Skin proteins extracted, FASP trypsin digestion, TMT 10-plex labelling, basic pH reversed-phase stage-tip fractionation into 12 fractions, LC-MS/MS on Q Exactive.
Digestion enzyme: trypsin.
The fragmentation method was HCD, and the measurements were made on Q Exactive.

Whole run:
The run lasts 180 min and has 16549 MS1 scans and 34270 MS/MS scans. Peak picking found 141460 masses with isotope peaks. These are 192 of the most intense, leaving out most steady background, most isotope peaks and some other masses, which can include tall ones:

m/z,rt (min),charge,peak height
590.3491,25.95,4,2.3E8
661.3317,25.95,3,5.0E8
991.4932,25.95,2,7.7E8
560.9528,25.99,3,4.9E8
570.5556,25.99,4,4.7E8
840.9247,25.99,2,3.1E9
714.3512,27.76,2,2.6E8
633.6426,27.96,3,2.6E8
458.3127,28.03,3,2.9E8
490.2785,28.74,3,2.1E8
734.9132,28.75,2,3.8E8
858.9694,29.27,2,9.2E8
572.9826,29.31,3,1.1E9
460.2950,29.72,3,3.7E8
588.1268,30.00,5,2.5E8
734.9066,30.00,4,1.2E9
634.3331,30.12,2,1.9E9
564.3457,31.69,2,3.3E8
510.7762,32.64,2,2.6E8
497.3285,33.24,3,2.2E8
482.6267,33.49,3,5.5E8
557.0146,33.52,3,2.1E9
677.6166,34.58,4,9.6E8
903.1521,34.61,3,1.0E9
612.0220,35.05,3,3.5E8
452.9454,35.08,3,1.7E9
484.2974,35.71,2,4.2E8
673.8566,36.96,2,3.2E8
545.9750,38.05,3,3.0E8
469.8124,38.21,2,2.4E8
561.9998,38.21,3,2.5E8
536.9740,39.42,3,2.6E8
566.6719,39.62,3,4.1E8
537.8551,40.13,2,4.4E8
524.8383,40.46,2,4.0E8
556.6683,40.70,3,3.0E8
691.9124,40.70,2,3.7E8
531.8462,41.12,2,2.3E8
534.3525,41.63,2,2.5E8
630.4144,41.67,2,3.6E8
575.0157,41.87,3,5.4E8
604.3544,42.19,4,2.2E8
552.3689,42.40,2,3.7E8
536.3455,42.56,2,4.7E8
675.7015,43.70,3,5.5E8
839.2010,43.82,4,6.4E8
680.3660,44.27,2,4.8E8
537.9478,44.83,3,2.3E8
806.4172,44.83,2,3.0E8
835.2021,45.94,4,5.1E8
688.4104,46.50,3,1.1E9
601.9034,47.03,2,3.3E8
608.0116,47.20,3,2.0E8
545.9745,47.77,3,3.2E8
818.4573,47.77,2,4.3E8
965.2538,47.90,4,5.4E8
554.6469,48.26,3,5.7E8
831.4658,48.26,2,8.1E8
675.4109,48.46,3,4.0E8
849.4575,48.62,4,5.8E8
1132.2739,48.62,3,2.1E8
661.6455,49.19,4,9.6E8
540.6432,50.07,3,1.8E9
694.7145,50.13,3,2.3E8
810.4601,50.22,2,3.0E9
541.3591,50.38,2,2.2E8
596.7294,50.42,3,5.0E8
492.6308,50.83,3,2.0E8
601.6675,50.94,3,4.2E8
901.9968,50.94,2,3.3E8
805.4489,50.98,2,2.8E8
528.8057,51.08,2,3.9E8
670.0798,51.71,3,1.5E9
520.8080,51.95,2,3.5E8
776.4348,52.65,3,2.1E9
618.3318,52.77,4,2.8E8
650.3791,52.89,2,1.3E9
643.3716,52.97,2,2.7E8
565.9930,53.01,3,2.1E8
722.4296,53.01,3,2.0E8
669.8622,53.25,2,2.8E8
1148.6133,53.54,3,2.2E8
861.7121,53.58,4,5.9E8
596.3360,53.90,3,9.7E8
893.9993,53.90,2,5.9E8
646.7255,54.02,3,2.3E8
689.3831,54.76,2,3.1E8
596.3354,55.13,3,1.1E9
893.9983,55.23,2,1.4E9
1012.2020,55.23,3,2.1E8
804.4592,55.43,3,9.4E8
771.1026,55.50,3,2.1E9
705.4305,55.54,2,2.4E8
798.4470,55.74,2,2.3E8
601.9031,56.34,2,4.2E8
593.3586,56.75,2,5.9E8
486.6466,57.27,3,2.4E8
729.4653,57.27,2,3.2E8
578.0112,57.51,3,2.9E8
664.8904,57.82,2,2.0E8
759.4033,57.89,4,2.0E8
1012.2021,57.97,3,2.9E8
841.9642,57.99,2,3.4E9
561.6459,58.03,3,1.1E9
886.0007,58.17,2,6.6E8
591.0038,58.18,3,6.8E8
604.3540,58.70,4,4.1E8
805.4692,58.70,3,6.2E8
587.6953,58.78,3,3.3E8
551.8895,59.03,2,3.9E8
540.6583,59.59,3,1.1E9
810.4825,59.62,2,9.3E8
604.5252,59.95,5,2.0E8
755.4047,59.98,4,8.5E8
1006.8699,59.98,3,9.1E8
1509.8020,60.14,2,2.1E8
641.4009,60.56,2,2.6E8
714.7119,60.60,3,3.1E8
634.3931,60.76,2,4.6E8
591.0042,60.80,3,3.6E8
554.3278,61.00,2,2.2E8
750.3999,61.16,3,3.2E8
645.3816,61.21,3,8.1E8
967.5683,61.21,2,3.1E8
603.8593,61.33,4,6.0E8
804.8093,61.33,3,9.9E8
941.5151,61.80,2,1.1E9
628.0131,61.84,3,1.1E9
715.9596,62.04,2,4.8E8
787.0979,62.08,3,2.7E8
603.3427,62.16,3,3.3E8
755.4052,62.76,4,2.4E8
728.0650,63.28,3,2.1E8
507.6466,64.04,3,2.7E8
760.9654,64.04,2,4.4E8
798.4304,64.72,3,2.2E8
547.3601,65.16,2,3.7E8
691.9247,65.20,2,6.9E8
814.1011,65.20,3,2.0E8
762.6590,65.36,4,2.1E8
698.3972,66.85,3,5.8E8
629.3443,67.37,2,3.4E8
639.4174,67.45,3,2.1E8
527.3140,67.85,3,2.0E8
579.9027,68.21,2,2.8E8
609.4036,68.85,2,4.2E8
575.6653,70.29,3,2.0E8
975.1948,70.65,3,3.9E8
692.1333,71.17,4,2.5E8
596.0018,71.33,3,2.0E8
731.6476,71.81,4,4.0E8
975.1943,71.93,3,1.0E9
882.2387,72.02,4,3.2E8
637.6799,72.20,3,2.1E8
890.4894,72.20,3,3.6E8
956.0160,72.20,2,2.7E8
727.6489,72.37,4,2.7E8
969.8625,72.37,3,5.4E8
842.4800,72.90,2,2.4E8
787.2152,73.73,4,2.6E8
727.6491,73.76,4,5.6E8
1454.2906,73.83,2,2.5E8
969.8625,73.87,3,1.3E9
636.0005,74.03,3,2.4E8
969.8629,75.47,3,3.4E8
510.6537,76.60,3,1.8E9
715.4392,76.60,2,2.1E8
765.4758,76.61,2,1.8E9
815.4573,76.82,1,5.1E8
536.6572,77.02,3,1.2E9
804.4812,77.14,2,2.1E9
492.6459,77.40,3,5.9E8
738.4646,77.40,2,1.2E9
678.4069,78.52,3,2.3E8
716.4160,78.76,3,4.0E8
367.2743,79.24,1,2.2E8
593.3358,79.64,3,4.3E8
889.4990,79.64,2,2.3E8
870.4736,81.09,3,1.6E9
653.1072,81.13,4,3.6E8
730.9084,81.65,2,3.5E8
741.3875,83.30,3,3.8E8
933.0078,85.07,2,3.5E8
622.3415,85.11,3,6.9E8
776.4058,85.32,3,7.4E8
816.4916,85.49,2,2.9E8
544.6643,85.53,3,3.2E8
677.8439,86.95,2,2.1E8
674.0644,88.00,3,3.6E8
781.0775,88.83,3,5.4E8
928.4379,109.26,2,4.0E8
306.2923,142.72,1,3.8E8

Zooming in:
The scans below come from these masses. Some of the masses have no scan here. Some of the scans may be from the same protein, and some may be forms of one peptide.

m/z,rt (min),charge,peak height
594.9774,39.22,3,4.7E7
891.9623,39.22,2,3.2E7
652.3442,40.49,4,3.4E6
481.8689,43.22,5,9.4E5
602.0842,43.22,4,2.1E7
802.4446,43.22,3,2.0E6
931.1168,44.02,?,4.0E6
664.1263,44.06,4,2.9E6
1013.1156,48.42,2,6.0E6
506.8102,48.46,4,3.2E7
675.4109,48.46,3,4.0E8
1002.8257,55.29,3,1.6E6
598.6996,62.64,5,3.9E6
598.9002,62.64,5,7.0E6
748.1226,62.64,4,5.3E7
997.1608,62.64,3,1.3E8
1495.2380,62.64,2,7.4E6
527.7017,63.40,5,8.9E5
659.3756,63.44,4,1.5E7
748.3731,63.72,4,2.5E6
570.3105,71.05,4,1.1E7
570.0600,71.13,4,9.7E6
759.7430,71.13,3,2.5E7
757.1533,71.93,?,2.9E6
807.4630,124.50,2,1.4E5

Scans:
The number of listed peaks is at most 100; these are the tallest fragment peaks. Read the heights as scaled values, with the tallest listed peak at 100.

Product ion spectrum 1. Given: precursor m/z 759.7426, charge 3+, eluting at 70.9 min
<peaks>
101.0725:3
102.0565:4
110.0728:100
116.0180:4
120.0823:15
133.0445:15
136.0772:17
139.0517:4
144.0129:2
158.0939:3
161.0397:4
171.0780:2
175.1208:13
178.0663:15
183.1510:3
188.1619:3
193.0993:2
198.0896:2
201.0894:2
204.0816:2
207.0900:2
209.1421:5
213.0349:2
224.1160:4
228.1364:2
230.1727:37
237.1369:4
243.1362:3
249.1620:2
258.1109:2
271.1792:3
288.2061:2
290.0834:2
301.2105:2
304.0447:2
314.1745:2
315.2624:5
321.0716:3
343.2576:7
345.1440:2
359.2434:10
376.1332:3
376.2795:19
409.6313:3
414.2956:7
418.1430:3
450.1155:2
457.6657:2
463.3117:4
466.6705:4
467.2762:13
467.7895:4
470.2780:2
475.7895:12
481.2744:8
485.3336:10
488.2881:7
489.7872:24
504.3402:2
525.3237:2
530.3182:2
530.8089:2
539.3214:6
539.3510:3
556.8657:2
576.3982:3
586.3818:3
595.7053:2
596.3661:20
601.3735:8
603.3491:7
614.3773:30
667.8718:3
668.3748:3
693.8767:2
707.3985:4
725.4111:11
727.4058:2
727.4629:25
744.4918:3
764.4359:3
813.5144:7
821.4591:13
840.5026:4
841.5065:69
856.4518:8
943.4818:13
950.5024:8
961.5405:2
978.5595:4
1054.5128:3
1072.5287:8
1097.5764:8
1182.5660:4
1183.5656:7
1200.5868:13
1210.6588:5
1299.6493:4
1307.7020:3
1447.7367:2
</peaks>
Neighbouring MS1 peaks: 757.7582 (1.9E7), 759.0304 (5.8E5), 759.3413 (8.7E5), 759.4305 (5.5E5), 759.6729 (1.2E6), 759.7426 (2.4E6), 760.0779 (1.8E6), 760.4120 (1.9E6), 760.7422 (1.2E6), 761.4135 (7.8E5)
Candidate sequences:
1. [TMT6plex]-LAAELNHVQESMEGYK[TMT6plex]: 99%
Peak identities:
376.2795  y1
596.3661  y3
725.4111  y4
856.4518  y5
943.4818  y6
1072.5287  y7
1200.5868  y8
1299.6493  y9
343.2576  b1
414.2956  b2
485.3336  b3
614.3773  b4
727.4629  b5
841.5065  b6
978.5595  b7
489.7872  b7(2+)
539.3214  b8(2+)
603.3491  b9(2+)
667.8718  b10(2+)
707.3985  y4-18
1054.5128  y7-18
1183.5656  y8-17
961.5405  b7-17
481.2744  b7-17(2+)
530.3182  b8-18(2+)
530.8089  b8-17(2+)
315.2624  a1
586.3818  a4
813.5144  a6
201.0894  internal-AE
209.1421  internal-HV-28
228.1364  internal-LN
237.1369  internal-HV
243.1362  internal-EL
258.1109  internal-QE
314.1745  internal-AEL
345.1440  internal-QES
101.0725  Imm-Q
102.0565  Imm-E
110.0728  Imm-H
136.0772  Imm-Y
230.1727  cleaved tag
668.3748  b10(2+) 13C

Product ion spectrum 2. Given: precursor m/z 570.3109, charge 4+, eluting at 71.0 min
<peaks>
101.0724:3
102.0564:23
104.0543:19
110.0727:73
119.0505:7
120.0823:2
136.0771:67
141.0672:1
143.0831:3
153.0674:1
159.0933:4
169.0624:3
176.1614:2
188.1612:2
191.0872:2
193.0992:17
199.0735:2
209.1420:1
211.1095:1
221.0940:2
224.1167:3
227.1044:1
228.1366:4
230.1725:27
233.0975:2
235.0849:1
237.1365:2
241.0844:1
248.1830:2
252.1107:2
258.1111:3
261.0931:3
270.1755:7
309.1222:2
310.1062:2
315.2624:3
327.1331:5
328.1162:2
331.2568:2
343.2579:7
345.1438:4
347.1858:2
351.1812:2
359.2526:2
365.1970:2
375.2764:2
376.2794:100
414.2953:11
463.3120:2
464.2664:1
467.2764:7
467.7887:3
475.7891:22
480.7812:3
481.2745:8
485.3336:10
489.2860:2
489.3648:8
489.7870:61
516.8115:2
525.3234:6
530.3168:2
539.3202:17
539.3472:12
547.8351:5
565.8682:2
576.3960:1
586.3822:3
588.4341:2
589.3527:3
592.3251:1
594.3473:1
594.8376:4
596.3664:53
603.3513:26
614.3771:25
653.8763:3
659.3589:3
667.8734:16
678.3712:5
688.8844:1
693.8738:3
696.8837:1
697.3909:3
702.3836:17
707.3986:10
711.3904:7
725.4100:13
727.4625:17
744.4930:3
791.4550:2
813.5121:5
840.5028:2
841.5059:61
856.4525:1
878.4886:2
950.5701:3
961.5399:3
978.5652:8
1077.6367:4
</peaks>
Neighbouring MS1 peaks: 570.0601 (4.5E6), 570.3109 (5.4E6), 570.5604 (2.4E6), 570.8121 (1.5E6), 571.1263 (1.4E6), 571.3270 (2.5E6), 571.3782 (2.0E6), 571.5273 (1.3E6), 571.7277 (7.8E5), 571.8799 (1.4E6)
Candidate sequences:
1. [TMT6plex]-LAAELNHVQESMEGYK[TMT6plex] as its M+1 isotope: 99%
Peak identities:
376.2794  y1
539.3472  y2
270.1755  y2(2+)
596.3664  y3
725.4100  y4
856.4525  y5
343.2579  b1
414.2953  b2
485.3336  b3
614.3771  b4
727.4625  b5
841.5059  b6
978.5652  b7
489.7870  b7(2+)
1077.6367  b8
539.3202  b8(2+)
603.3513  b9(2+)
667.8734  b10(2+)
711.3904  b11(2+)
359.2526  y1-17
707.3986  y4-18
961.5399  b7-17
480.7812  b7-18(2+)
481.2745  b7-17(2+)
530.3168  b8-18(2+)
594.3473  b9-18(2+)
594.8376  b9-17(2+)
659.3589  b10-17(2+)
702.3836  b11-18(2+)
315.2624  a1
586.3822  a4
813.5121  a6
950.5701  a7
143.0831  internal-AA
193.0992  internal-GY-28
209.1420  internal-HV-28
221.0940  internal-GY
224.1167  internal-NH-28
228.1366  internal-LN
233.0975  internal-ME-28
237.1365  internal-HV
252.1107  internal-NH
258.1111  internal-QE
261.0931  internal-ME
327.1331  internal-QES-18
345.1438  internal-QES
351.1812  internal-NHV
365.1970  internal-LNH
464.2664  internal-LNHV
101.0724  Imm-Q
102.0564  Imm-E
104.0543  Imm-M
110.0727  Imm-H
136.0771  Imm-Y
230.1725  cleaved tag

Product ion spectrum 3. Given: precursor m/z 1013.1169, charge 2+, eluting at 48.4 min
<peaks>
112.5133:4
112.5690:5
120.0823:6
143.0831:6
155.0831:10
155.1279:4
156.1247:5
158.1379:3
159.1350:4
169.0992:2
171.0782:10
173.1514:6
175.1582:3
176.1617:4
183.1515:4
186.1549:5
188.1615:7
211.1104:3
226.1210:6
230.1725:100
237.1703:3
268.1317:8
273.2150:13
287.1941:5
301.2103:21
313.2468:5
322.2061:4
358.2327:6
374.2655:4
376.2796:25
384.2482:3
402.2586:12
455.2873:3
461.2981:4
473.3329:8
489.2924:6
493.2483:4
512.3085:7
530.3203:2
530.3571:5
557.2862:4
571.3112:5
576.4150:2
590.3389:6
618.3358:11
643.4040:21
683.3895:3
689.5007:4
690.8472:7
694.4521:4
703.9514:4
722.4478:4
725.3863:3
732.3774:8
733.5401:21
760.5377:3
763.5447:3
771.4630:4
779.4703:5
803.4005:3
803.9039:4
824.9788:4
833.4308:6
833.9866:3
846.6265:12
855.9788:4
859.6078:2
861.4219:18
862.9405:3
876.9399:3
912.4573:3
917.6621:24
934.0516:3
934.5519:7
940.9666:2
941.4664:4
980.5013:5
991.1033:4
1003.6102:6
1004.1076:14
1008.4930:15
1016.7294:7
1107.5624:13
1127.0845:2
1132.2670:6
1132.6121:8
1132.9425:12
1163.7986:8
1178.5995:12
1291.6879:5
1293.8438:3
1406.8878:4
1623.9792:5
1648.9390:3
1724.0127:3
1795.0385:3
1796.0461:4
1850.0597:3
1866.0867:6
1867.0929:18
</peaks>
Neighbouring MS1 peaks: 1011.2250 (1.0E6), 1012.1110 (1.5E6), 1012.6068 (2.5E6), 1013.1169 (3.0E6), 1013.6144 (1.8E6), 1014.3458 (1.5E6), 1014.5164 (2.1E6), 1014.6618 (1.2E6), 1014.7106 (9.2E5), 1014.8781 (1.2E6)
Candidate sequences:
1. [TMT6plex]-ATSENEFVALK[TMT6plex]K[TMT6plex] as its M+1 isotope: 99%
Peak identities:
376.2796  y1
733.5401  y2
846.6265  y3
917.6621  y4
1016.7294  y5
1163.7986  y6
1406.8878  y8
703.9514  y8(2+)
1724.0127  y11
301.2103  b1
402.2586  b2
489.2924  b3
618.3358  b4
732.3774  b5
861.4219  b6
1008.4930  b7
1107.5624  b8
1178.5995  b9
1291.6879  b10
1648.9390  b11
824.9788  b11(2+)
384.2482  b2-18
273.2150  a1
374.2655  a2
461.2981  a3
590.3389  a4
833.4308  a6
980.5013  a7
1003.6102  parent-18(2+)
1004.1076  parent-17(2+)
120.0823  Imm-F
230.1725  cleaved tag

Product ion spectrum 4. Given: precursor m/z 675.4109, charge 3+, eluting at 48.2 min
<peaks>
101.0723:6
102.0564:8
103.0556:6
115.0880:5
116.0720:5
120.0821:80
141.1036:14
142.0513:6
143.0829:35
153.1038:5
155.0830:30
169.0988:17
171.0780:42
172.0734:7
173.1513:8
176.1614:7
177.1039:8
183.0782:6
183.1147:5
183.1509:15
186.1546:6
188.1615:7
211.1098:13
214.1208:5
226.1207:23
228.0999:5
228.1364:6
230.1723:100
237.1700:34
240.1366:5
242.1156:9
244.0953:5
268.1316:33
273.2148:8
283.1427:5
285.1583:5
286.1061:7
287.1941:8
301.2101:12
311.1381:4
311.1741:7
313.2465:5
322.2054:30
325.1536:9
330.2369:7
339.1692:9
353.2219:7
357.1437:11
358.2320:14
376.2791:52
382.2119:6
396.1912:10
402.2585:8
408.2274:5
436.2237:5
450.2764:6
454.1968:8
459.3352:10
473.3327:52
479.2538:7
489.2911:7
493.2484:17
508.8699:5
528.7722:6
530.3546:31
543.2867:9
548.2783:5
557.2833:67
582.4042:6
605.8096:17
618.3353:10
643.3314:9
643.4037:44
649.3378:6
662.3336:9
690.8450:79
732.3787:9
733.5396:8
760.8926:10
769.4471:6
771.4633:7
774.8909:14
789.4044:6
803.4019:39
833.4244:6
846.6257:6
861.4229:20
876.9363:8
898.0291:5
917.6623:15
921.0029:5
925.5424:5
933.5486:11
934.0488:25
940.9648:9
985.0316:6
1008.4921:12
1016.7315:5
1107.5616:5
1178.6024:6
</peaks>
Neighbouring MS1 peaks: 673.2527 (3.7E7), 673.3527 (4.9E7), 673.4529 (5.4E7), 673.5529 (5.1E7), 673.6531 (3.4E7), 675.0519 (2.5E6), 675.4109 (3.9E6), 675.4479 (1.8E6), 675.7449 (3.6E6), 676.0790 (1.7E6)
Candidate sequences:
1. [TMT6plex]-ATSENEFVALK[TMT6plex]K[TMT6plex]: 99%
Peak identities:
376.2791  y1
733.5396  y2
846.6257  y3
917.6623  y4
459.3352  y4(2+)
1016.7315  y5
508.8699  y5(2+)
582.4042  y6(2+)
301.2101  b1
402.2585  b2
489.2911  b3
618.3353  b4
732.3787  b5
861.4229  b6
1008.4921  b7
1107.5616  b8
1178.6024  b9
273.2148  a1
833.4244  a6
102.0564  Imm-E
120.0821  Imm-F
230.1723  cleaved tag

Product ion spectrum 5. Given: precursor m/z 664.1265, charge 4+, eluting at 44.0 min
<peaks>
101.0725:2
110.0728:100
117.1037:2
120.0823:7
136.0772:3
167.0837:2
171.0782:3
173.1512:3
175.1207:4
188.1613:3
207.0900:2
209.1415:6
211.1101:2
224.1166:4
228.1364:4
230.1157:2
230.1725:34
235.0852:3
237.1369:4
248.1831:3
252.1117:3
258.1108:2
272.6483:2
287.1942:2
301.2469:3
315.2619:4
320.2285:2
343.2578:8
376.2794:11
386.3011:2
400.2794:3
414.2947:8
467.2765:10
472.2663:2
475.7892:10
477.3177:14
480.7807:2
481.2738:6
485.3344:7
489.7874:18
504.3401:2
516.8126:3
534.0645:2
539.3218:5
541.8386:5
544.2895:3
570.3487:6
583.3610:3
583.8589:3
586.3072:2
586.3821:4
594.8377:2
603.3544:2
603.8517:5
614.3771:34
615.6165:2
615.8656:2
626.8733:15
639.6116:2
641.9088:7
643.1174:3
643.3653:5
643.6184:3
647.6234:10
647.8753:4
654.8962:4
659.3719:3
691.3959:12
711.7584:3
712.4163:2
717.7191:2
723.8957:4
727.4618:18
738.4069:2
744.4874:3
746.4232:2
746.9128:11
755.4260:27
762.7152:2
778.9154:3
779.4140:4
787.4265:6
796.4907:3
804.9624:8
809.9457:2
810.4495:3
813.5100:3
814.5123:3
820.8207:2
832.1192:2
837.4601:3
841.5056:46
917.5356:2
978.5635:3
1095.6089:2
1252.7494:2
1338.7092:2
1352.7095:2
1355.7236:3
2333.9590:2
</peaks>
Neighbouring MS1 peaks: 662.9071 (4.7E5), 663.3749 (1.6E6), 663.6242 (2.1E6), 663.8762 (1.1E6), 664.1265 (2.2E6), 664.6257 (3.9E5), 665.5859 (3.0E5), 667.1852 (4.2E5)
Candidate sequences:
1. [TMT6plex]-LAAELNHVQESM[Oxidation]EGYK[TMT6plex]K[TMT6plex] as its M+3 isotope: 99%
Peak identities:
376.2794  y1
477.3177  y4(2+)
541.8386  y5(2+)
787.4265  y9(2+)
343.2578  b1
414.2947  b2
485.3344  b3
614.3771  b4
727.4618  b5
841.5056  b6
978.5635  b7
489.7874  b7(2+)
539.3218  b8(2+)
603.3544  b9(2+)
1252.7494  y7-64
755.4260  y9-64(2+)
778.9154  y9-17(2+)
480.7807  b7-18(2+)
481.2738  b7-17(2+)
594.8377  b9-17(2+)
315.2619  a1
386.3011  a2
586.3821  a4
813.5100  a6
209.1415  internal-HV-28
224.1166  internal-NH-28
228.1364  internal-LN
230.1157  internal-QE-28
237.1369  internal-HV
252.1117  internal-NH
258.1108  internal-QE
101.0725  Imm-Q
110.0728  Imm-H
136.0772  Imm-Y
230.1725  cleaved tag
603.8517  b9(2+) 13C
779.4140  y9-17(2+) 13C
814.5123  a6 13C

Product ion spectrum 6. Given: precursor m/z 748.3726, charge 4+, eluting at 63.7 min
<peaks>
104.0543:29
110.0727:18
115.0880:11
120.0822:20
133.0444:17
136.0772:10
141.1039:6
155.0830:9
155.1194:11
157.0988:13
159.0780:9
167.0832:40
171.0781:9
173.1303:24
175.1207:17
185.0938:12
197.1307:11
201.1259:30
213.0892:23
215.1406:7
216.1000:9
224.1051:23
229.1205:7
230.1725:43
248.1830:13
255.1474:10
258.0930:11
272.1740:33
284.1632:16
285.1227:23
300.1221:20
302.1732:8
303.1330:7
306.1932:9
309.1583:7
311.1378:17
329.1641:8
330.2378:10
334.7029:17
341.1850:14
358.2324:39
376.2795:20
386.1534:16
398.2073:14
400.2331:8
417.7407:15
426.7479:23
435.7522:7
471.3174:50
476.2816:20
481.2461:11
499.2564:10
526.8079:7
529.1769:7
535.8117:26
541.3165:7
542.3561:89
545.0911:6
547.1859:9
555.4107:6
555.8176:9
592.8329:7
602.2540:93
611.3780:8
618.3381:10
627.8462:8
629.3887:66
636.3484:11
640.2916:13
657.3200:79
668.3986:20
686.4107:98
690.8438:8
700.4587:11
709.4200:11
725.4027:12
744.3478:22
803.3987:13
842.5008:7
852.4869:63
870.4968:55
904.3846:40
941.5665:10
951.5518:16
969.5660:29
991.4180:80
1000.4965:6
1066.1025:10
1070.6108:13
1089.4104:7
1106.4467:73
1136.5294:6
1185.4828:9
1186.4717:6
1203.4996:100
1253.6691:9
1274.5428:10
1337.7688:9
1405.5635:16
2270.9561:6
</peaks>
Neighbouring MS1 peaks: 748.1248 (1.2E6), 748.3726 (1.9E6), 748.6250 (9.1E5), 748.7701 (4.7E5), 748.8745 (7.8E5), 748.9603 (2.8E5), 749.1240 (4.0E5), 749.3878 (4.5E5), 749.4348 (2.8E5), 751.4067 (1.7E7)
Candidate sequences:
1. [TMT6plex]-QIASGPSVTGGSITVMAPDSC[Carbamidomethyl]SPC[Carbamidomethyl]QPR as its M+1 isotope: 99%
Peak identities:
175.1207  y1
272.1740  y2
400.2331  y3
657.3200  y5
329.1641  y5(2+)
744.3478  y6
904.3846  y7
991.4180  y8
1106.4467  y9
1203.4996  y10
602.2540  y10(2+)
1274.5428  y11
358.2324  b1
471.3174  b2
542.3561  b3
629.3887  b4
686.4107  b5
870.4968  b7
969.5660  b8
1070.6108  b9
255.1474  y2-17
640.2916  y5-17
1089.4104  y9-17
1185.4828  y10-18
1186.4717  y10-17
611.3780  b4-18
668.3986  b5-18
852.4869  b7-18
951.5518  b8-18
330.2378  a1
842.5008  a7
941.5665  a8
155.0830  internal-GP
157.0988  internal-PS-28
159.0780  internal-AS
167.0832  internal-PS-18
173.1303  internal-VT-28
185.0938  internal-PS
197.1307  internal-IT-18
201.1259  internal-VT
213.0892  internal-PD
215.1406  internal-IT
216.1000  internal-ASG
258.0930  internal-PC[Carbamidomethyl]
284.1632  internal-PSV
300.1221  internal-PDS
302.1732  internal-SIT
303.1330  internal-TGGS
341.1850  internal-GPSV
386.1534  internal-PC[Carbamidomethyl]Q
499.2564  internal-PSVTGG
547.1859  internal-PDSC[Carbamidomethyl]S
104.0543  Imm-M
133.0444  Imm-C(cam)
230.1725  cleaved tag

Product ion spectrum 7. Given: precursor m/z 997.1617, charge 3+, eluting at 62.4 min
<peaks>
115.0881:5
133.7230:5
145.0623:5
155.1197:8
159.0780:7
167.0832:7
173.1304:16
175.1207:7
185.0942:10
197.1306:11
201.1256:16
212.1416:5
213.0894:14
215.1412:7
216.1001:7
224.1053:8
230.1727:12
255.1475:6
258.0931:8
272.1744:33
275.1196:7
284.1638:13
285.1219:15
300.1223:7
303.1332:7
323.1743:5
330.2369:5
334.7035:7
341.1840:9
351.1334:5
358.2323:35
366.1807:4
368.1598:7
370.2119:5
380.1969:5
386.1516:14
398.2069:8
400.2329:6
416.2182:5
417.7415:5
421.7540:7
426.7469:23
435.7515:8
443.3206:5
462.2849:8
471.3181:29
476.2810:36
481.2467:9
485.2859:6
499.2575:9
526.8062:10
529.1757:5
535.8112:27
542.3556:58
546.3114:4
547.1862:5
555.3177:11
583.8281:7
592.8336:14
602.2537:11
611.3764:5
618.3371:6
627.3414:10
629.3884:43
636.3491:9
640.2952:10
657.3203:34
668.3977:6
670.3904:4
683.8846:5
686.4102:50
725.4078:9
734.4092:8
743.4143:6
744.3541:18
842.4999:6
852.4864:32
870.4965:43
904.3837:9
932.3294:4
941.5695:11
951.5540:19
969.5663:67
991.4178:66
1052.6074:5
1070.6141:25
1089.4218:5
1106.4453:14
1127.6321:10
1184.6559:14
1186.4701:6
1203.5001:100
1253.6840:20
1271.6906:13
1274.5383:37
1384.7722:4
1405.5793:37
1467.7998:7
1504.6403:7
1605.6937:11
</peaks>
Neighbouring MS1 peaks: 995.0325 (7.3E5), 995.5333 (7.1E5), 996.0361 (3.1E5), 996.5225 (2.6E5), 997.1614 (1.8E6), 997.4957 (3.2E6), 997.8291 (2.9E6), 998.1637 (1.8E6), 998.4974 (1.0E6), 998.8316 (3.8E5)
Candidate sequences:
1. [TMT6plex]-QIASGPSVTGGSITVMAPDSC[Carbamidomethyl]SPC[Carbamidomethyl]QPR: 99%
Peak identities:
175.1207  y1
272.1744  y2
400.2329  y3
657.3203  y5
744.3541  y6
904.3837  y7
991.4178  y8
1106.4453  y9
1203.5001  y10
602.2537  y10(2+)
1274.5383  y11
1405.5793  y12
1504.6403  y13
1605.6937  y14
358.2323  b1
471.3181  b2
542.3556  b3
629.3884  b4
686.4102  b5
870.4965  b7
969.5663  b8
1070.6141  b9
1127.6321  b10
1184.6559  b11
1271.6906  b12
1384.7722  b13
255.1475  y2-17
640.2952  y5-17
1089.4218  y9-17
1186.4701  y10-17
611.3764  b4-18
668.3977  b5-18
852.4864  b7-18
951.5540  b8-18
1052.6074  b9-18
1253.6840  b12-18
330.2369  a1
443.3206  a2
842.4999  a7
941.5695  a8
145.0623  internal-SG
159.0780  internal-AS
167.0832  internal-PS-18
173.1304  internal-VT-28
185.0942  internal-PS
197.1306  internal-IT-18
201.1256  internal-VT
213.0894  internal-PD
215.1412  internal-IT
216.1001  internal-ASG
258.0931  internal-PC[Carbamidomethyl]
284.1638  internal-PSV
300.1223  internal-PDS
303.1332  internal-TGGS
341.1840  internal-GPSV
386.1516  internal-PC[Carbamidomethyl]Q
499.2575  internal-PSVTGG
547.1862  internal-PDSC[Carbamidomethyl]S
230.1727  cleaved tag

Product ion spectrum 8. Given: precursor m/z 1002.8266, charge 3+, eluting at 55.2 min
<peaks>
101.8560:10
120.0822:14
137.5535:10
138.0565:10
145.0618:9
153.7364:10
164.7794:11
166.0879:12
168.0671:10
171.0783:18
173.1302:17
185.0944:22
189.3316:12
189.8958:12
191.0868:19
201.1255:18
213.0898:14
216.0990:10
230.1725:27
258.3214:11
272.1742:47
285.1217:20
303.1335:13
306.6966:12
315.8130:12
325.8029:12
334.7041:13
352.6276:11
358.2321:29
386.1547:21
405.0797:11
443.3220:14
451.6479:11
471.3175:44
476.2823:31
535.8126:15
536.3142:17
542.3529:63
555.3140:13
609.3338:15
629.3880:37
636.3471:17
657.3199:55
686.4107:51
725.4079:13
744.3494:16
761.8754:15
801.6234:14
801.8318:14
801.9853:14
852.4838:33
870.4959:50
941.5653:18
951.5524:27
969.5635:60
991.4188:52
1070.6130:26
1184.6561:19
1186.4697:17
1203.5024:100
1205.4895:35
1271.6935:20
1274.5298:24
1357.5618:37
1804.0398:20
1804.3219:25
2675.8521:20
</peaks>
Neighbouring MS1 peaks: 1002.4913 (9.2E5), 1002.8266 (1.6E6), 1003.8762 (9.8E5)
Candidate sequences:
1. [TMT6plex]-QIASGPSVTGGSITVM[Oxidation]APDSC[Carbamidomethyl]SPC[Carbamidomethyl]QPR as its M+1 isotope: 99%
Peak identities:
272.1742  y2
657.3199  y5
744.3494  y6
991.4188  y8
1203.5024  y10
1274.5298  y11
358.2321  b1
471.3175  b2
542.3529  b3
629.3880  b4
686.4107  b5
870.4959  b7
969.5635  b8
1070.6130  b9
1184.6561  b11
1271.6935  b12
1186.4697  y10-17
852.4838  b7-18
951.5524  b8-18
443.3220  a2
941.5653  a8
145.0618  internal-SG
173.1302  internal-VT-28
185.0944  internal-PS
201.1255  internal-VT
213.0898  internal-PD
216.0990  internal-ASG
303.1335  internal-TGGS
386.1547  internal-PC[Carbamidomethyl]Q
230.1725  cleaved tag

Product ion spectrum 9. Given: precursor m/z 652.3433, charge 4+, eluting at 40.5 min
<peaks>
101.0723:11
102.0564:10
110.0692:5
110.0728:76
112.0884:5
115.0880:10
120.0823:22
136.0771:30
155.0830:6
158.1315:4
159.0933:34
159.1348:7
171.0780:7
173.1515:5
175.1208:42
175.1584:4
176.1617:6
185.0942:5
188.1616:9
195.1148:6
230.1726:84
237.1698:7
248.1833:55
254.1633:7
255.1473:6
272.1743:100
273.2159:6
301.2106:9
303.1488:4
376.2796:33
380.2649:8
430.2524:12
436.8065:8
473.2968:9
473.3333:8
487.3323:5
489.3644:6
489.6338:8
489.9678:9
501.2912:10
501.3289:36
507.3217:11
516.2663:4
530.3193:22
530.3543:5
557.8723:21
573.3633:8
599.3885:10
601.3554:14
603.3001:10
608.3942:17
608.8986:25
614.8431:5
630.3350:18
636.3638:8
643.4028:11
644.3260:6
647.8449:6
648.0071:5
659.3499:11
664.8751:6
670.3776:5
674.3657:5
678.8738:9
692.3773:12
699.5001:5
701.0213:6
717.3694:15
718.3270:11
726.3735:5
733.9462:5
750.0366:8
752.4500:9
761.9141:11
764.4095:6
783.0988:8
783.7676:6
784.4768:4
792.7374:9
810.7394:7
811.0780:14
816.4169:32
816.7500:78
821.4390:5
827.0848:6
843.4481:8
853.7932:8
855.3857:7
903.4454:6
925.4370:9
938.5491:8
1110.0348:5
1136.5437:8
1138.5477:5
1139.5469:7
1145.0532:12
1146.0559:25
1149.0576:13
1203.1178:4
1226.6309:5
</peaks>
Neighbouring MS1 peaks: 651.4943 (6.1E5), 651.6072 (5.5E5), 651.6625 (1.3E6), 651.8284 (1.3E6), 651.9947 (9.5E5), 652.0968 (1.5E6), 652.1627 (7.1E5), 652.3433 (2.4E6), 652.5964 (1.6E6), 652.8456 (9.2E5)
Candidate sequences:
1. [TMT6plex]-AEAESWYRTK[TMT6plex]C[Carbamidomethyl]EEMK[TMT6plex] as its M+1 isotope: 90%
Peak identities:
376.2796  y1
507.3217  y2
254.1633  y2(2+)
636.3638  y3
925.4370  y5
692.3773  y7(2+)
659.3499  y11(3+)
301.2106  b1
430.2524  b2
501.2912  b3
630.3350  b4
717.3694  b5
903.4454  b6
761.9141  y8-17(2+)
843.4481  y9-17(2+)
603.3001  b8-17(2+)
273.2159  a1
473.2968  a3
647.8449  parent-17(4+)
102.0564  Imm-E
112.0884  Imm-R-17
136.0771  Imm-Y
159.0933  Imm-W
230.1726  cleaved tag

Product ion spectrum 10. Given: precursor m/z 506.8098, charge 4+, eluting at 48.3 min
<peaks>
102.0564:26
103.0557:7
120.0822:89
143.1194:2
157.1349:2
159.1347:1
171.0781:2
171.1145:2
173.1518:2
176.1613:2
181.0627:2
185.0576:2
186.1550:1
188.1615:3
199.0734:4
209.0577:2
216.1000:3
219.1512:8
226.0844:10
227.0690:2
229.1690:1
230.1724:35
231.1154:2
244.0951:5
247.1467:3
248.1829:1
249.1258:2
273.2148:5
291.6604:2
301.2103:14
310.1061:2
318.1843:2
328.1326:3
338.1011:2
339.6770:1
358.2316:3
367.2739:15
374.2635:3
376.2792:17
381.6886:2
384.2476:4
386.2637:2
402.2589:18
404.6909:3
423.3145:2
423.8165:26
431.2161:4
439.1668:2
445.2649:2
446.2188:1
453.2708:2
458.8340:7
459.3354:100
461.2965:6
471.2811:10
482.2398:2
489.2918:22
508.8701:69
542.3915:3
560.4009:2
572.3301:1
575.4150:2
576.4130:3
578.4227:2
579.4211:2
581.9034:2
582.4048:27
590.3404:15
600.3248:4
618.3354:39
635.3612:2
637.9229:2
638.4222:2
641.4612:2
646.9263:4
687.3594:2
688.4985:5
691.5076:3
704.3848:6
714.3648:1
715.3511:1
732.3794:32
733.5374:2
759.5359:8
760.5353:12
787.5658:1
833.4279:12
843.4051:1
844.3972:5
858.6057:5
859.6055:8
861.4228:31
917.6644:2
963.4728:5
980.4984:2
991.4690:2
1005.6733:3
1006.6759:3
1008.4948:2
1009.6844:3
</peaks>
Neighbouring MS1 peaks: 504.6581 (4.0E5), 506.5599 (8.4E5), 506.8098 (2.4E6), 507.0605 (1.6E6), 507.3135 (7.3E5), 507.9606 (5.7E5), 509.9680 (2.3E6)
The same neutral mass as scan 4, at another charge and at about the same time. Recurring here: that scan's b6, b7, y1, y2, y4, y4(2+), y5(2+) and y6(2+).
Candidate sequences:
1. [TMT6plex]-ATSENEFVALK[TMT6plex]K[TMT6plex]: 99%
Peak identities:
376.2792  y1
733.5374  y2
367.2739  y2(2+)
423.8165  y3(2+)
917.6644  y4
459.3354  y4(2+)
508.8701  y5(2+)
582.4048  y6(2+)
646.9263  y7(2+)
301.2103  b1
402.2589  b2
489.2918  b3
618.3354  b4
732.3794  b5
861.4228  b6
1008.4948  b7
637.9229  y7-18(2+)
384.2476  b2-18
471.2811  b3-18
600.3248  b4-18
714.3648  b5-18
715.3511  b5-17
843.4051  b6-18
844.3972  b6-17
991.4690  b7-17
273.2148  a1
374.2635  a2
461.2965  a3
590.3404  a4
704.3848  a5
833.4279  a6
980.4984  a7
143.1194  internal-VA-28
171.1145  internal-VA
216.1000  internal-EN-28
219.1512  internal-FV-28
226.0844  internal-EN-18
244.0951  internal-EN
247.1467  internal-FV
318.1843  internal-FVA
542.3915  internal-ALK[TMT6plex]
641.4612  internal-VALK[TMT6plex]
102.0564  Imm-E
120.0822  Imm-F
230.1724  cleaved tag
638.4222  y7-18(2+) 13C

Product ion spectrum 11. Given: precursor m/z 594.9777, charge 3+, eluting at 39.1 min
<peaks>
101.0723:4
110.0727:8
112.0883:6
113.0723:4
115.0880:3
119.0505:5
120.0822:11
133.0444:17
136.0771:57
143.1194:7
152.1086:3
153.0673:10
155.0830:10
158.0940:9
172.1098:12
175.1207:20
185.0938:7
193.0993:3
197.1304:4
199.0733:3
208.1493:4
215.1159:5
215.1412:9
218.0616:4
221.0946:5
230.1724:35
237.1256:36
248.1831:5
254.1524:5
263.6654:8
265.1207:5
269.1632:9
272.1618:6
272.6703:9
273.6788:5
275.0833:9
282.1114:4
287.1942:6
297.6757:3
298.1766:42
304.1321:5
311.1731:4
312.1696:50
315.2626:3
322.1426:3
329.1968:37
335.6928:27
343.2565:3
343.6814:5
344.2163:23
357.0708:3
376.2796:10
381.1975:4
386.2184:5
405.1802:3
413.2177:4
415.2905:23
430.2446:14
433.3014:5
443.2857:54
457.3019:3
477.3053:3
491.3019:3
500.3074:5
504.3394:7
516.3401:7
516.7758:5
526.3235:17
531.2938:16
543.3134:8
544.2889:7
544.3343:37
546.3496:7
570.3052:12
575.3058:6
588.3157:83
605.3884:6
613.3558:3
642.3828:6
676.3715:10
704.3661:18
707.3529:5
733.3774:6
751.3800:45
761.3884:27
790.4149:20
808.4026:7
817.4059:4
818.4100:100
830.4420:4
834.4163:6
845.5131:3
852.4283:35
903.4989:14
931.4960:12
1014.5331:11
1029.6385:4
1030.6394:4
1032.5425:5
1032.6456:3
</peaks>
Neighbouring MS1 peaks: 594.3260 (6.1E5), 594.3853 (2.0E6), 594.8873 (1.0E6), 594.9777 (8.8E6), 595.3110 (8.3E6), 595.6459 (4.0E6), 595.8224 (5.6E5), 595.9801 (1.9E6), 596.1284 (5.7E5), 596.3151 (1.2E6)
Candidate sequences:
1. [TMT6plex]-GGVTC[Carbamidomethyl]GGLTYGTTPGR: 99%
Peak identities:
175.1207  y1
329.1968  y3
430.2446  y4
531.2938  y5
588.3157  y6
751.3800  y7
852.4283  y8
287.1942  b1
344.2163  b2
443.2857  b3
544.3343  b4
704.3661  b5
761.3884  b6
818.4100  b7
931.4960  b8
1032.5425  b9
158.0940  y1-17
215.1159  y2-17
312.1696  y3-17
413.2177  y4-17
570.3052  y6-18
834.4163  y8-18
526.3235  b4-18
1014.5331  b9-18
415.2905  a3
516.3401  a4
676.3715  a5
790.4149  a7
903.4989  a8
155.0830  internal-PG
193.0993  internal-YG-28
197.1304  internal-LT-18
215.1412  internal-LT
218.0616  internal-C[Carbamidomethyl]G
221.0946  internal-YG
237.1256  internal-TY-28
254.1524  internal-GLT-18
265.1207  internal-TY
272.1618  internal-GLT
275.0833  internal-C[Carbamidomethyl]GG
304.1321  internal-TYG-18
322.1426  internal-TYG
112.0883  Imm-R-17
133.0444  Imm-C(cam)
136.0771  Imm-Y
230.1724  cleaved tag

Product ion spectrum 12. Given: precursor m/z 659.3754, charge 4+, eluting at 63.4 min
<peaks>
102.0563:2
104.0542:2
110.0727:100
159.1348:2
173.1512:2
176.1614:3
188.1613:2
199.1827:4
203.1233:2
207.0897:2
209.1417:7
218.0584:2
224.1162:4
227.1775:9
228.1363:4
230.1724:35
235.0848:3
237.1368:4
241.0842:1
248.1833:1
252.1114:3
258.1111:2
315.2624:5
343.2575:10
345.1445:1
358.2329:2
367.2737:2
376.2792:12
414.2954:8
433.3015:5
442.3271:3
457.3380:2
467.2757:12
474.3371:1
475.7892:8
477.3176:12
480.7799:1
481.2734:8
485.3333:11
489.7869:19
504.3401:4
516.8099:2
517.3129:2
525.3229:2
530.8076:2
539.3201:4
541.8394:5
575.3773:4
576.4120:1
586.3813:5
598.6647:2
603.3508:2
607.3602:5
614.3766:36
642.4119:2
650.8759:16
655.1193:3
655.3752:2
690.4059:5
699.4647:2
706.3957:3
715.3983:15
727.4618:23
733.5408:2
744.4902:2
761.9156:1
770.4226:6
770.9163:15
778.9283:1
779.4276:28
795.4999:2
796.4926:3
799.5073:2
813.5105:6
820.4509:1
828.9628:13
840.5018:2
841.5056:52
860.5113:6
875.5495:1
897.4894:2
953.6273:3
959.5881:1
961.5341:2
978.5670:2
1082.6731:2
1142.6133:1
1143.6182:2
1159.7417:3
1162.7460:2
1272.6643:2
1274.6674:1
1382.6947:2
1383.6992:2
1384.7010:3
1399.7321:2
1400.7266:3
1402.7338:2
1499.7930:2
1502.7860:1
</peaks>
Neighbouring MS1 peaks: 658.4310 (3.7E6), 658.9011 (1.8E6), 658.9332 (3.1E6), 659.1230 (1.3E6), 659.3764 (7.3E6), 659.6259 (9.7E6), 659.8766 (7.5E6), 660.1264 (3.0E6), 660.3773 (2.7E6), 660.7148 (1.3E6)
Compared with scan 1, the neutral mass is about 357.27 Da heavier. The peaks in common include that scan's b4, b5, b6, b7, b7(2+), b8(2+), b9(2+) and y1. Moved by the same mass: that scan's y3 to 953.6273 (y4 here), y4 to 1082.6731 (y5 here).
Candidate sequences:
1. [TMT6plex]-LAAELNHVQESMEGYK[TMT6plex]K[TMT6plex]: 95%
Peak identities:
376.2792  y1
733.5408  y2
367.2737  y2(2+)
953.6273  y4
477.3176  y4(2+)
1082.6731  y5
541.8394  y5(2+)
607.3602  y6(2+)
650.8759  y7(2+)
715.3983  y8(2+)
779.4276  y9(2+)
828.9628  y10(2+)
897.4894  y11(2+)
598.6647  y11(3+)
343.2575  b1
414.2954  b2
485.3333  b3
614.3766  b4
727.4618  b5
841.5056  b6
978.5670  b7
489.7869  b7(2+)
539.3201  b8(2+)
603.3508  b9(2+)
706.3957  y8-18(2+)
770.4226  y9-18(2+)
770.9163  y9-17(2+)
820.4509  y10-17(2+)
961.5341  b7-17
480.7799  b7-18(2+)
481.2734  b7-17(2+)
530.8076  b8-17(2+)
315.2624  a1
457.3380  a3
586.3813  a4
699.4647  a5
813.5105  a6
655.1193  parent-17(4+)
209.1417  internal-HV-28
224.1162  internal-NH-28
228.1363  internal-LN
237.1368  internal-HV
252.1114  internal-NH
258.1111  internal-QE
345.1445  internal-QES
102.0563  Imm-E
104.0542  Imm-M
110.0727  Imm-H
230.1724  cleaved tag
655.3752  parent-17(4+) 13C

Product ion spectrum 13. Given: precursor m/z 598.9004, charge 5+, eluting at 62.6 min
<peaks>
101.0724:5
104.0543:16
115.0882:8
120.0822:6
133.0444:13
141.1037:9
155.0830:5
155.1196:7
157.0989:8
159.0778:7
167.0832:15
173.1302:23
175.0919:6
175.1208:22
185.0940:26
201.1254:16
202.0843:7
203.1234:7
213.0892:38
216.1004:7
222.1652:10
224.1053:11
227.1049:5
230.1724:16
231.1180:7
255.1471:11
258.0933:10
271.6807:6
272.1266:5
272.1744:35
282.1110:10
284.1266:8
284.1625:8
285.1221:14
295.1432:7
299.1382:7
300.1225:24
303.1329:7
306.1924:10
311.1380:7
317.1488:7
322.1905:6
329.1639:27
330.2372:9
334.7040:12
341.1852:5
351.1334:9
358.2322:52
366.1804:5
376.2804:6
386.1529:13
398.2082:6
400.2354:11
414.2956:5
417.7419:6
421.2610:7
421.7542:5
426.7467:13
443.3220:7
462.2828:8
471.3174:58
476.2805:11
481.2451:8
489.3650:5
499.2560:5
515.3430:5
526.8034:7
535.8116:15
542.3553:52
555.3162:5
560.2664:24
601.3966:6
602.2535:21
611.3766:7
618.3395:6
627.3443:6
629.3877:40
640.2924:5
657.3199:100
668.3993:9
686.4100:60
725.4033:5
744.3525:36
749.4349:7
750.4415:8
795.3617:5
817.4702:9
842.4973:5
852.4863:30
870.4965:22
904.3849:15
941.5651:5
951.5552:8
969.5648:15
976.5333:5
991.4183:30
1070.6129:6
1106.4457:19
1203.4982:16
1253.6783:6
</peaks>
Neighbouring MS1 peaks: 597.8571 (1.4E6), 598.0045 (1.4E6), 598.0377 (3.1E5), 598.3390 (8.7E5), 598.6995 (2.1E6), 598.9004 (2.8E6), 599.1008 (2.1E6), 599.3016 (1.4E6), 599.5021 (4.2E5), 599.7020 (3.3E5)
Candidate sequences:
1. [TMT6plex]-QIASGPSVTGGSITVMAPDSC[Carbamidomethyl]SPC[Carbamidomethyl]QPR as its M+1 isotope: 99%
Peak identities:
175.1208  y1
272.1744  y2
400.2354  y3
560.2664  y4
657.3199  y5
329.1639  y5(2+)
744.3525  y6
904.3849  y7
991.4183  y8
1106.4457  y9
1203.4982  y10
602.2535  y10(2+)
358.2322  b1
471.3174  b2
542.3553  b3
629.3877  b4
686.4100  b5
870.4965  b7
969.5648  b8
1070.6129  b9
255.1471  y2-17
272.1266  y4-17(2+)
640.2924  y5-17
611.3766  b4-18
668.3993  b5-18
852.4863  b7-18
951.5552  b8-18
1253.6783  b12-18
330.2372  a1
443.3220  a2
601.3966  a4
842.4973  a7
941.5651  a8
155.0830  internal-GP
157.0989  internal-PS-28
159.0778  internal-AS
167.0832  internal-PS-18
173.1302  internal-VT-28
185.0940  internal-PS
201.1254  internal-VT
202.0843  internal-GGS
203.1234  internal-VM-28
213.0892  internal-PD
216.1004  internal-ASG
231.1180  internal-VM
258.0933  internal-PC[Carbamidomethyl]
282.1110  internal-PDS-18
284.1266  internal-APD
284.1625  internal-PSV
300.1225  internal-PDS
303.1329  internal-TGGS
341.1852  internal-GPSV
386.1529  internal-PC[Carbamidomethyl]Q
499.2560  internal-PSVTGG
101.0724  Imm-Q
104.0543  Imm-M
133.0444  Imm-C(cam)
230.1724  cleaved tag

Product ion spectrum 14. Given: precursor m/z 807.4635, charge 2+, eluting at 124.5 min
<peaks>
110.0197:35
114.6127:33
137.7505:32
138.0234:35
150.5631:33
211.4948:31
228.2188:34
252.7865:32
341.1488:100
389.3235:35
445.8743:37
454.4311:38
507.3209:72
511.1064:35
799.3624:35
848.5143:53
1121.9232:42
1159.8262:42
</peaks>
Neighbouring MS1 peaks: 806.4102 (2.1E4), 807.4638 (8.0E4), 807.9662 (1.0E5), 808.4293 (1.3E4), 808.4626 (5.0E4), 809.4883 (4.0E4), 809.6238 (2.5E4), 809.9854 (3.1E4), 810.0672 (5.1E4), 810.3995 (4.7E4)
Candidate sequences: unidentified

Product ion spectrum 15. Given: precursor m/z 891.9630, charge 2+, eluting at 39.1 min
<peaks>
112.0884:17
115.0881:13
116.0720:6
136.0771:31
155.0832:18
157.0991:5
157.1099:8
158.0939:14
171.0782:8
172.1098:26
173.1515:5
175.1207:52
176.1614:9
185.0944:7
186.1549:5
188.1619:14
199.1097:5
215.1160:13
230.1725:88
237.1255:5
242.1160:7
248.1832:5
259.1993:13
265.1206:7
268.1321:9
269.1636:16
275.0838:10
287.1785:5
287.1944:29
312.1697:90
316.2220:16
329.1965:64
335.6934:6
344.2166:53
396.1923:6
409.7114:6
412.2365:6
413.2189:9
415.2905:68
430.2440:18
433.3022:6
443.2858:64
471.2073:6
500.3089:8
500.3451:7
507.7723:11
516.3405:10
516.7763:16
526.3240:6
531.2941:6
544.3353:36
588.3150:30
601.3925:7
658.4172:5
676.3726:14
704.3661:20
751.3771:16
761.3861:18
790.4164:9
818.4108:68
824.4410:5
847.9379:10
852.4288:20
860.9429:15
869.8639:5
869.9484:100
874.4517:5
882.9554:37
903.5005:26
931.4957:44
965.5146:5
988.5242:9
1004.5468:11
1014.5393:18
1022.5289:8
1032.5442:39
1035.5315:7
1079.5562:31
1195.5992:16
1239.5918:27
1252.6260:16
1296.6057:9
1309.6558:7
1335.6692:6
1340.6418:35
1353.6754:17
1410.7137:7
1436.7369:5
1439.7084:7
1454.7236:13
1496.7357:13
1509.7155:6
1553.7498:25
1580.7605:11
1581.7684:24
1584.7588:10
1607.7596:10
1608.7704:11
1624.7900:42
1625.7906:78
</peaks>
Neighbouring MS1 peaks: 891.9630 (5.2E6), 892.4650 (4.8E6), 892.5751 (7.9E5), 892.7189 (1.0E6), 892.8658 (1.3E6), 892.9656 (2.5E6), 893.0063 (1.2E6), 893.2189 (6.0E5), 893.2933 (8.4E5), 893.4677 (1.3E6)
Same neutral mass as scan 11, in a different charge state and at about the same time. Shared peaks include scan 11's b9, y1, y3, y4, y5, y6, y7 and y8.
Candidate sequences:
1. [TMT6plex]-GGVTC[Carbamidomethyl]GGLTYGTTPGR: 99%
Peak identities:
175.1207  y1
329.1965  y3
430.2440  y4
531.2941  y5
588.3150  y6
751.3771  y7
852.4288  y8
965.5146  y9
1022.5289  y10
1079.5562  y11
1239.5918  y12
1340.6418  y13
1439.7084  y14
1496.7357  y15
287.1944  b1
344.2166  b2
443.2858  b3
544.3353  b4
704.3661  b5
761.3861  b6
818.4108  b7
931.4957  b8
1032.5442  b9
1195.5992  b10
1252.6260  b11
1353.6754  b12
1454.7236  b13
157.1099  y1-18
158.0939  y1-17
215.1160  y2-17
312.1697  y3-17
412.2365  y4-18
413.2189  y4-17
526.3240  b4-18
1014.5393  b9-18
1335.6692  b12-18
259.1993  a1
316.2220  a2
415.2905  a3
516.3405  a4
676.3726  a5
790.4164  a7
903.5005  a8
1004.5468  a9
882.9554  parent-18(2+)
155.0832  internal-PG
157.0991  internal-GV
199.1097  internal-TP
237.1255  internal-TY-28
265.1206  internal-TY
275.0838  internal-C[Carbamidomethyl]GG
112.0884  Imm-R-17
136.0771  Imm-Y
230.1725  cleaved tag

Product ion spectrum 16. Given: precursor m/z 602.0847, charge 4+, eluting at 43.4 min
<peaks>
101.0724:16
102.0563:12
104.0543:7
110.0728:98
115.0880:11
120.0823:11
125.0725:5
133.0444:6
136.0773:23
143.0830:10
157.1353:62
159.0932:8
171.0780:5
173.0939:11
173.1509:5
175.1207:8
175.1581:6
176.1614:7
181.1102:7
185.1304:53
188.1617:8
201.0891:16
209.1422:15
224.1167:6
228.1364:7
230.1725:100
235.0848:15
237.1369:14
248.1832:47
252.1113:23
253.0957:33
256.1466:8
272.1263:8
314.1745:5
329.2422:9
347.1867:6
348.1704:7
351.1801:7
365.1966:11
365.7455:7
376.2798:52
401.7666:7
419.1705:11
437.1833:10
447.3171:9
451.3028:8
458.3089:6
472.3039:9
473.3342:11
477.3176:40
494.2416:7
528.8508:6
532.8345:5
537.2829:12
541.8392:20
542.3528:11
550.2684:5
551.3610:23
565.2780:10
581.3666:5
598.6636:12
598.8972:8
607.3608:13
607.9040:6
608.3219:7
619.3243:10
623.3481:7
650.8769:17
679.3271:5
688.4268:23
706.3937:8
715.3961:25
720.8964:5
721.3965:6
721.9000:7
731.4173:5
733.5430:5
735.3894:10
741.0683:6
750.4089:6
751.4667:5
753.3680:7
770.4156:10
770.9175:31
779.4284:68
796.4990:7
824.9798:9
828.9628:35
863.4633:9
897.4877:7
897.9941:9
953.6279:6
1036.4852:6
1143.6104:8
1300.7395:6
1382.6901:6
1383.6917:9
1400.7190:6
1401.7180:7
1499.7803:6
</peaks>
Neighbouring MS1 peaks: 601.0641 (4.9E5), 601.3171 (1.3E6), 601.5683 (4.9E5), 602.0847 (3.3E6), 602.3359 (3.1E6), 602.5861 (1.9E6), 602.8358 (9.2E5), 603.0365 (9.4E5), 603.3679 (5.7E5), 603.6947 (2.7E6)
Against scan 12, the neutral mass is about 229.16 Da lighter. Recurring here: that scan's y5(2+), y6(2+), y7(2+), y8(2+), y9(2+), y10(2+), y11(2+) and y11(3+). Moved by the same mass: that scan's b2 to 185.1304.
Candidate sequences:
1. LAAELNHVQESMEGYK[TMT6plex]K[TMT6plex]: 99%
Peak identities:
376.2798  y1
733.5430  y2
953.6279  y4
477.3176  y4(2+)
541.8392  y5(2+)
607.3608  y6(2+)
1300.7395  y7
650.8769  y7(2+)
715.3961  y8(2+)
779.4284  y9(2+)
828.9628  y10(2+)
897.4877  y11(2+)
598.6636  y11(3+)
741.0683  y15(3+)
185.1304  b2
532.8345  y5-18(2+)
706.3937  y8-18(2+)
770.4156  y9-18(2+)
770.9175  y9-17(2+)
157.1353  a2
115.0880  internal-AA-28
143.0830  internal-AA
173.0939  internal-AE-28
201.0891  internal-AE
209.1422  internal-HV-28
224.1167  internal-NH-28
228.1364  internal-LN
237.1369  internal-HV
252.1113  internal-NH
272.1263  internal-AAE
314.1745  internal-AEL
351.1801  internal-NHV
365.1966  internal-LNH
494.2416  internal-ELNH
101.0724  Imm-Q
102.0563  Imm-E
104.0543  Imm-M
110.0728  Imm-H
136.0773  Imm-Y
230.1725  cleaved tag
897.9941  y11(2+) 13C

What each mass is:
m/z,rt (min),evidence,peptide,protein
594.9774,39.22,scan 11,[TMT6plex]-GGVTC[Carbamidomethyl]GGLTYGTTPGR,Krt87 (or a close relative)
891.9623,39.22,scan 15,[TMT6plex]-GGVTC[Carbamidomethyl]GGLTYGTTPGR,Krt87 (or a close relative)
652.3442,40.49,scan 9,[TMT6plex]-AEAESWYRTK[TMT6plex]C[Carbamidomethyl]EEMK[TMT6plex] as its M+1 isotope,Krt87 (or a close relative)
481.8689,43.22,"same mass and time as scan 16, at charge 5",LAAELNHVQESMEGYK[TMT6plex]K[TMT6plex],Krt87 (or a close relative)
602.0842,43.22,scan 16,LAAELNHVQESMEGYK[TMT6plex]K[TMT6plex],Krt87 (or a close relative)
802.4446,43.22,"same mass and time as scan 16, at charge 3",LAAELNHVQESMEGYK[TMT6plex]K[TMT6plex],Krt87 (or a close relative)
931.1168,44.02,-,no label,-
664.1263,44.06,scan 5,[TMT6plex]-LAAELNHVQESM[Oxidation]EGYK[TMT6plex]K[TMT6plex] as its M+3 isotope,Krt87 (or a close relative)
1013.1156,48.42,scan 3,[TMT6plex]-ATSENEFVALK[TMT6plex]K[TMT6plex] as its M+1 isotope,Krt87 (or a close relative)
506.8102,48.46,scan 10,[TMT6plex]-ATSENEFVALK[TMT6plex]K[TMT6plex],Krt87 (or a close relative)
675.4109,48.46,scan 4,[TMT6plex]-ATSENEFVALK[TMT6plex]K[TMT6plex],Krt87 (or a close relative)
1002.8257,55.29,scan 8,[TMT6plex]-QIASGPSVTGGSITVM[Oxidation]APDSC[Carbamidomethyl]SPC[Carbamidomethyl]QPR as its M+1 isotope,Krt87 (or a close relative)
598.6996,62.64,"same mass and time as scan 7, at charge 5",[TMT6plex]-QIASGPSVTGGSITVMAPDSC[Carbamidomethyl]SPC[Carbamidomethyl]QPR,Krt87 (or a close relative)
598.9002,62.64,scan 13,[TMT6plex]-QIASGPSVTGGSITVMAPDSC[Carbamidomethyl]SPC[Carbamidomethyl]QPR as its M+1 isotope,Krt87 (or a close relative)
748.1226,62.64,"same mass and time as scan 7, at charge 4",[TMT6plex]-QIASGPSVTGGSITVMAPDSC[Carbamidomethyl]SPC[Carbamidomethyl]QPR,Krt87 (or a close relative)
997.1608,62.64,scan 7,[TMT6plex]-QIASGPSVTGGSITVMAPDSC[Carbamidomethyl]SPC[Carbamidomethyl]QPR,Krt87 (or a close relative)
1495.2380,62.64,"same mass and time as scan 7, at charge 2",[TMT6plex]-QIASGPSVTGGSITVMAPDSC[Carbamidomethyl]SPC[Carbamidomethyl]QPR,Krt87 (or a close relative)
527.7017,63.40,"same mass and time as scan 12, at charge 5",[TMT6plex]-LAAELNHVQESMEGYK[TMT6plex]K[TMT6plex],Krt87 (or a close relative)
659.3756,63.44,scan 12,[TMT6plex]-LAAELNHVQESMEGYK[TMT6plex]K[TMT6plex],Krt87 (or a close relative)
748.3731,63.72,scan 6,[TMT6plex]-QIASGPSVTGGSITVMAPDSC[Carbamidomethyl]SPC[Carbamidomethyl]QPR as its M+1 isotope,Krt87 (or a close relative)
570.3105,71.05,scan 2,[TMT6plex]-LAAELNHVQESMEGYK[TMT6plex] as its M+1 isotope,Krt87 (or a close relative)
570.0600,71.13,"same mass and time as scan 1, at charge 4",[TMT6plex]-LAAELNHVQESMEGYK[TMT6plex],Krt87 (or a close relative)
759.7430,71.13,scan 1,[TMT6plex]-LAAELNHVQESMEGYK[TMT6plex],Krt87 (or a close relative)
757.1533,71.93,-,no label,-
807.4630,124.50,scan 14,no label,-

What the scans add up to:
- Scans 1, 2, 3, 4, 5, 6, 7, 8, 9, 10, 11, 12, 13, 15 and 16: 6 peptides of Keratin, type II cuticular 87 (Krt87, Q6IMF0, Mus musculus). These scans cover residues 181-197, 207-218, 296-310 and 438-480 of its 495 residues. 2 of the peptides could also come from a close relative.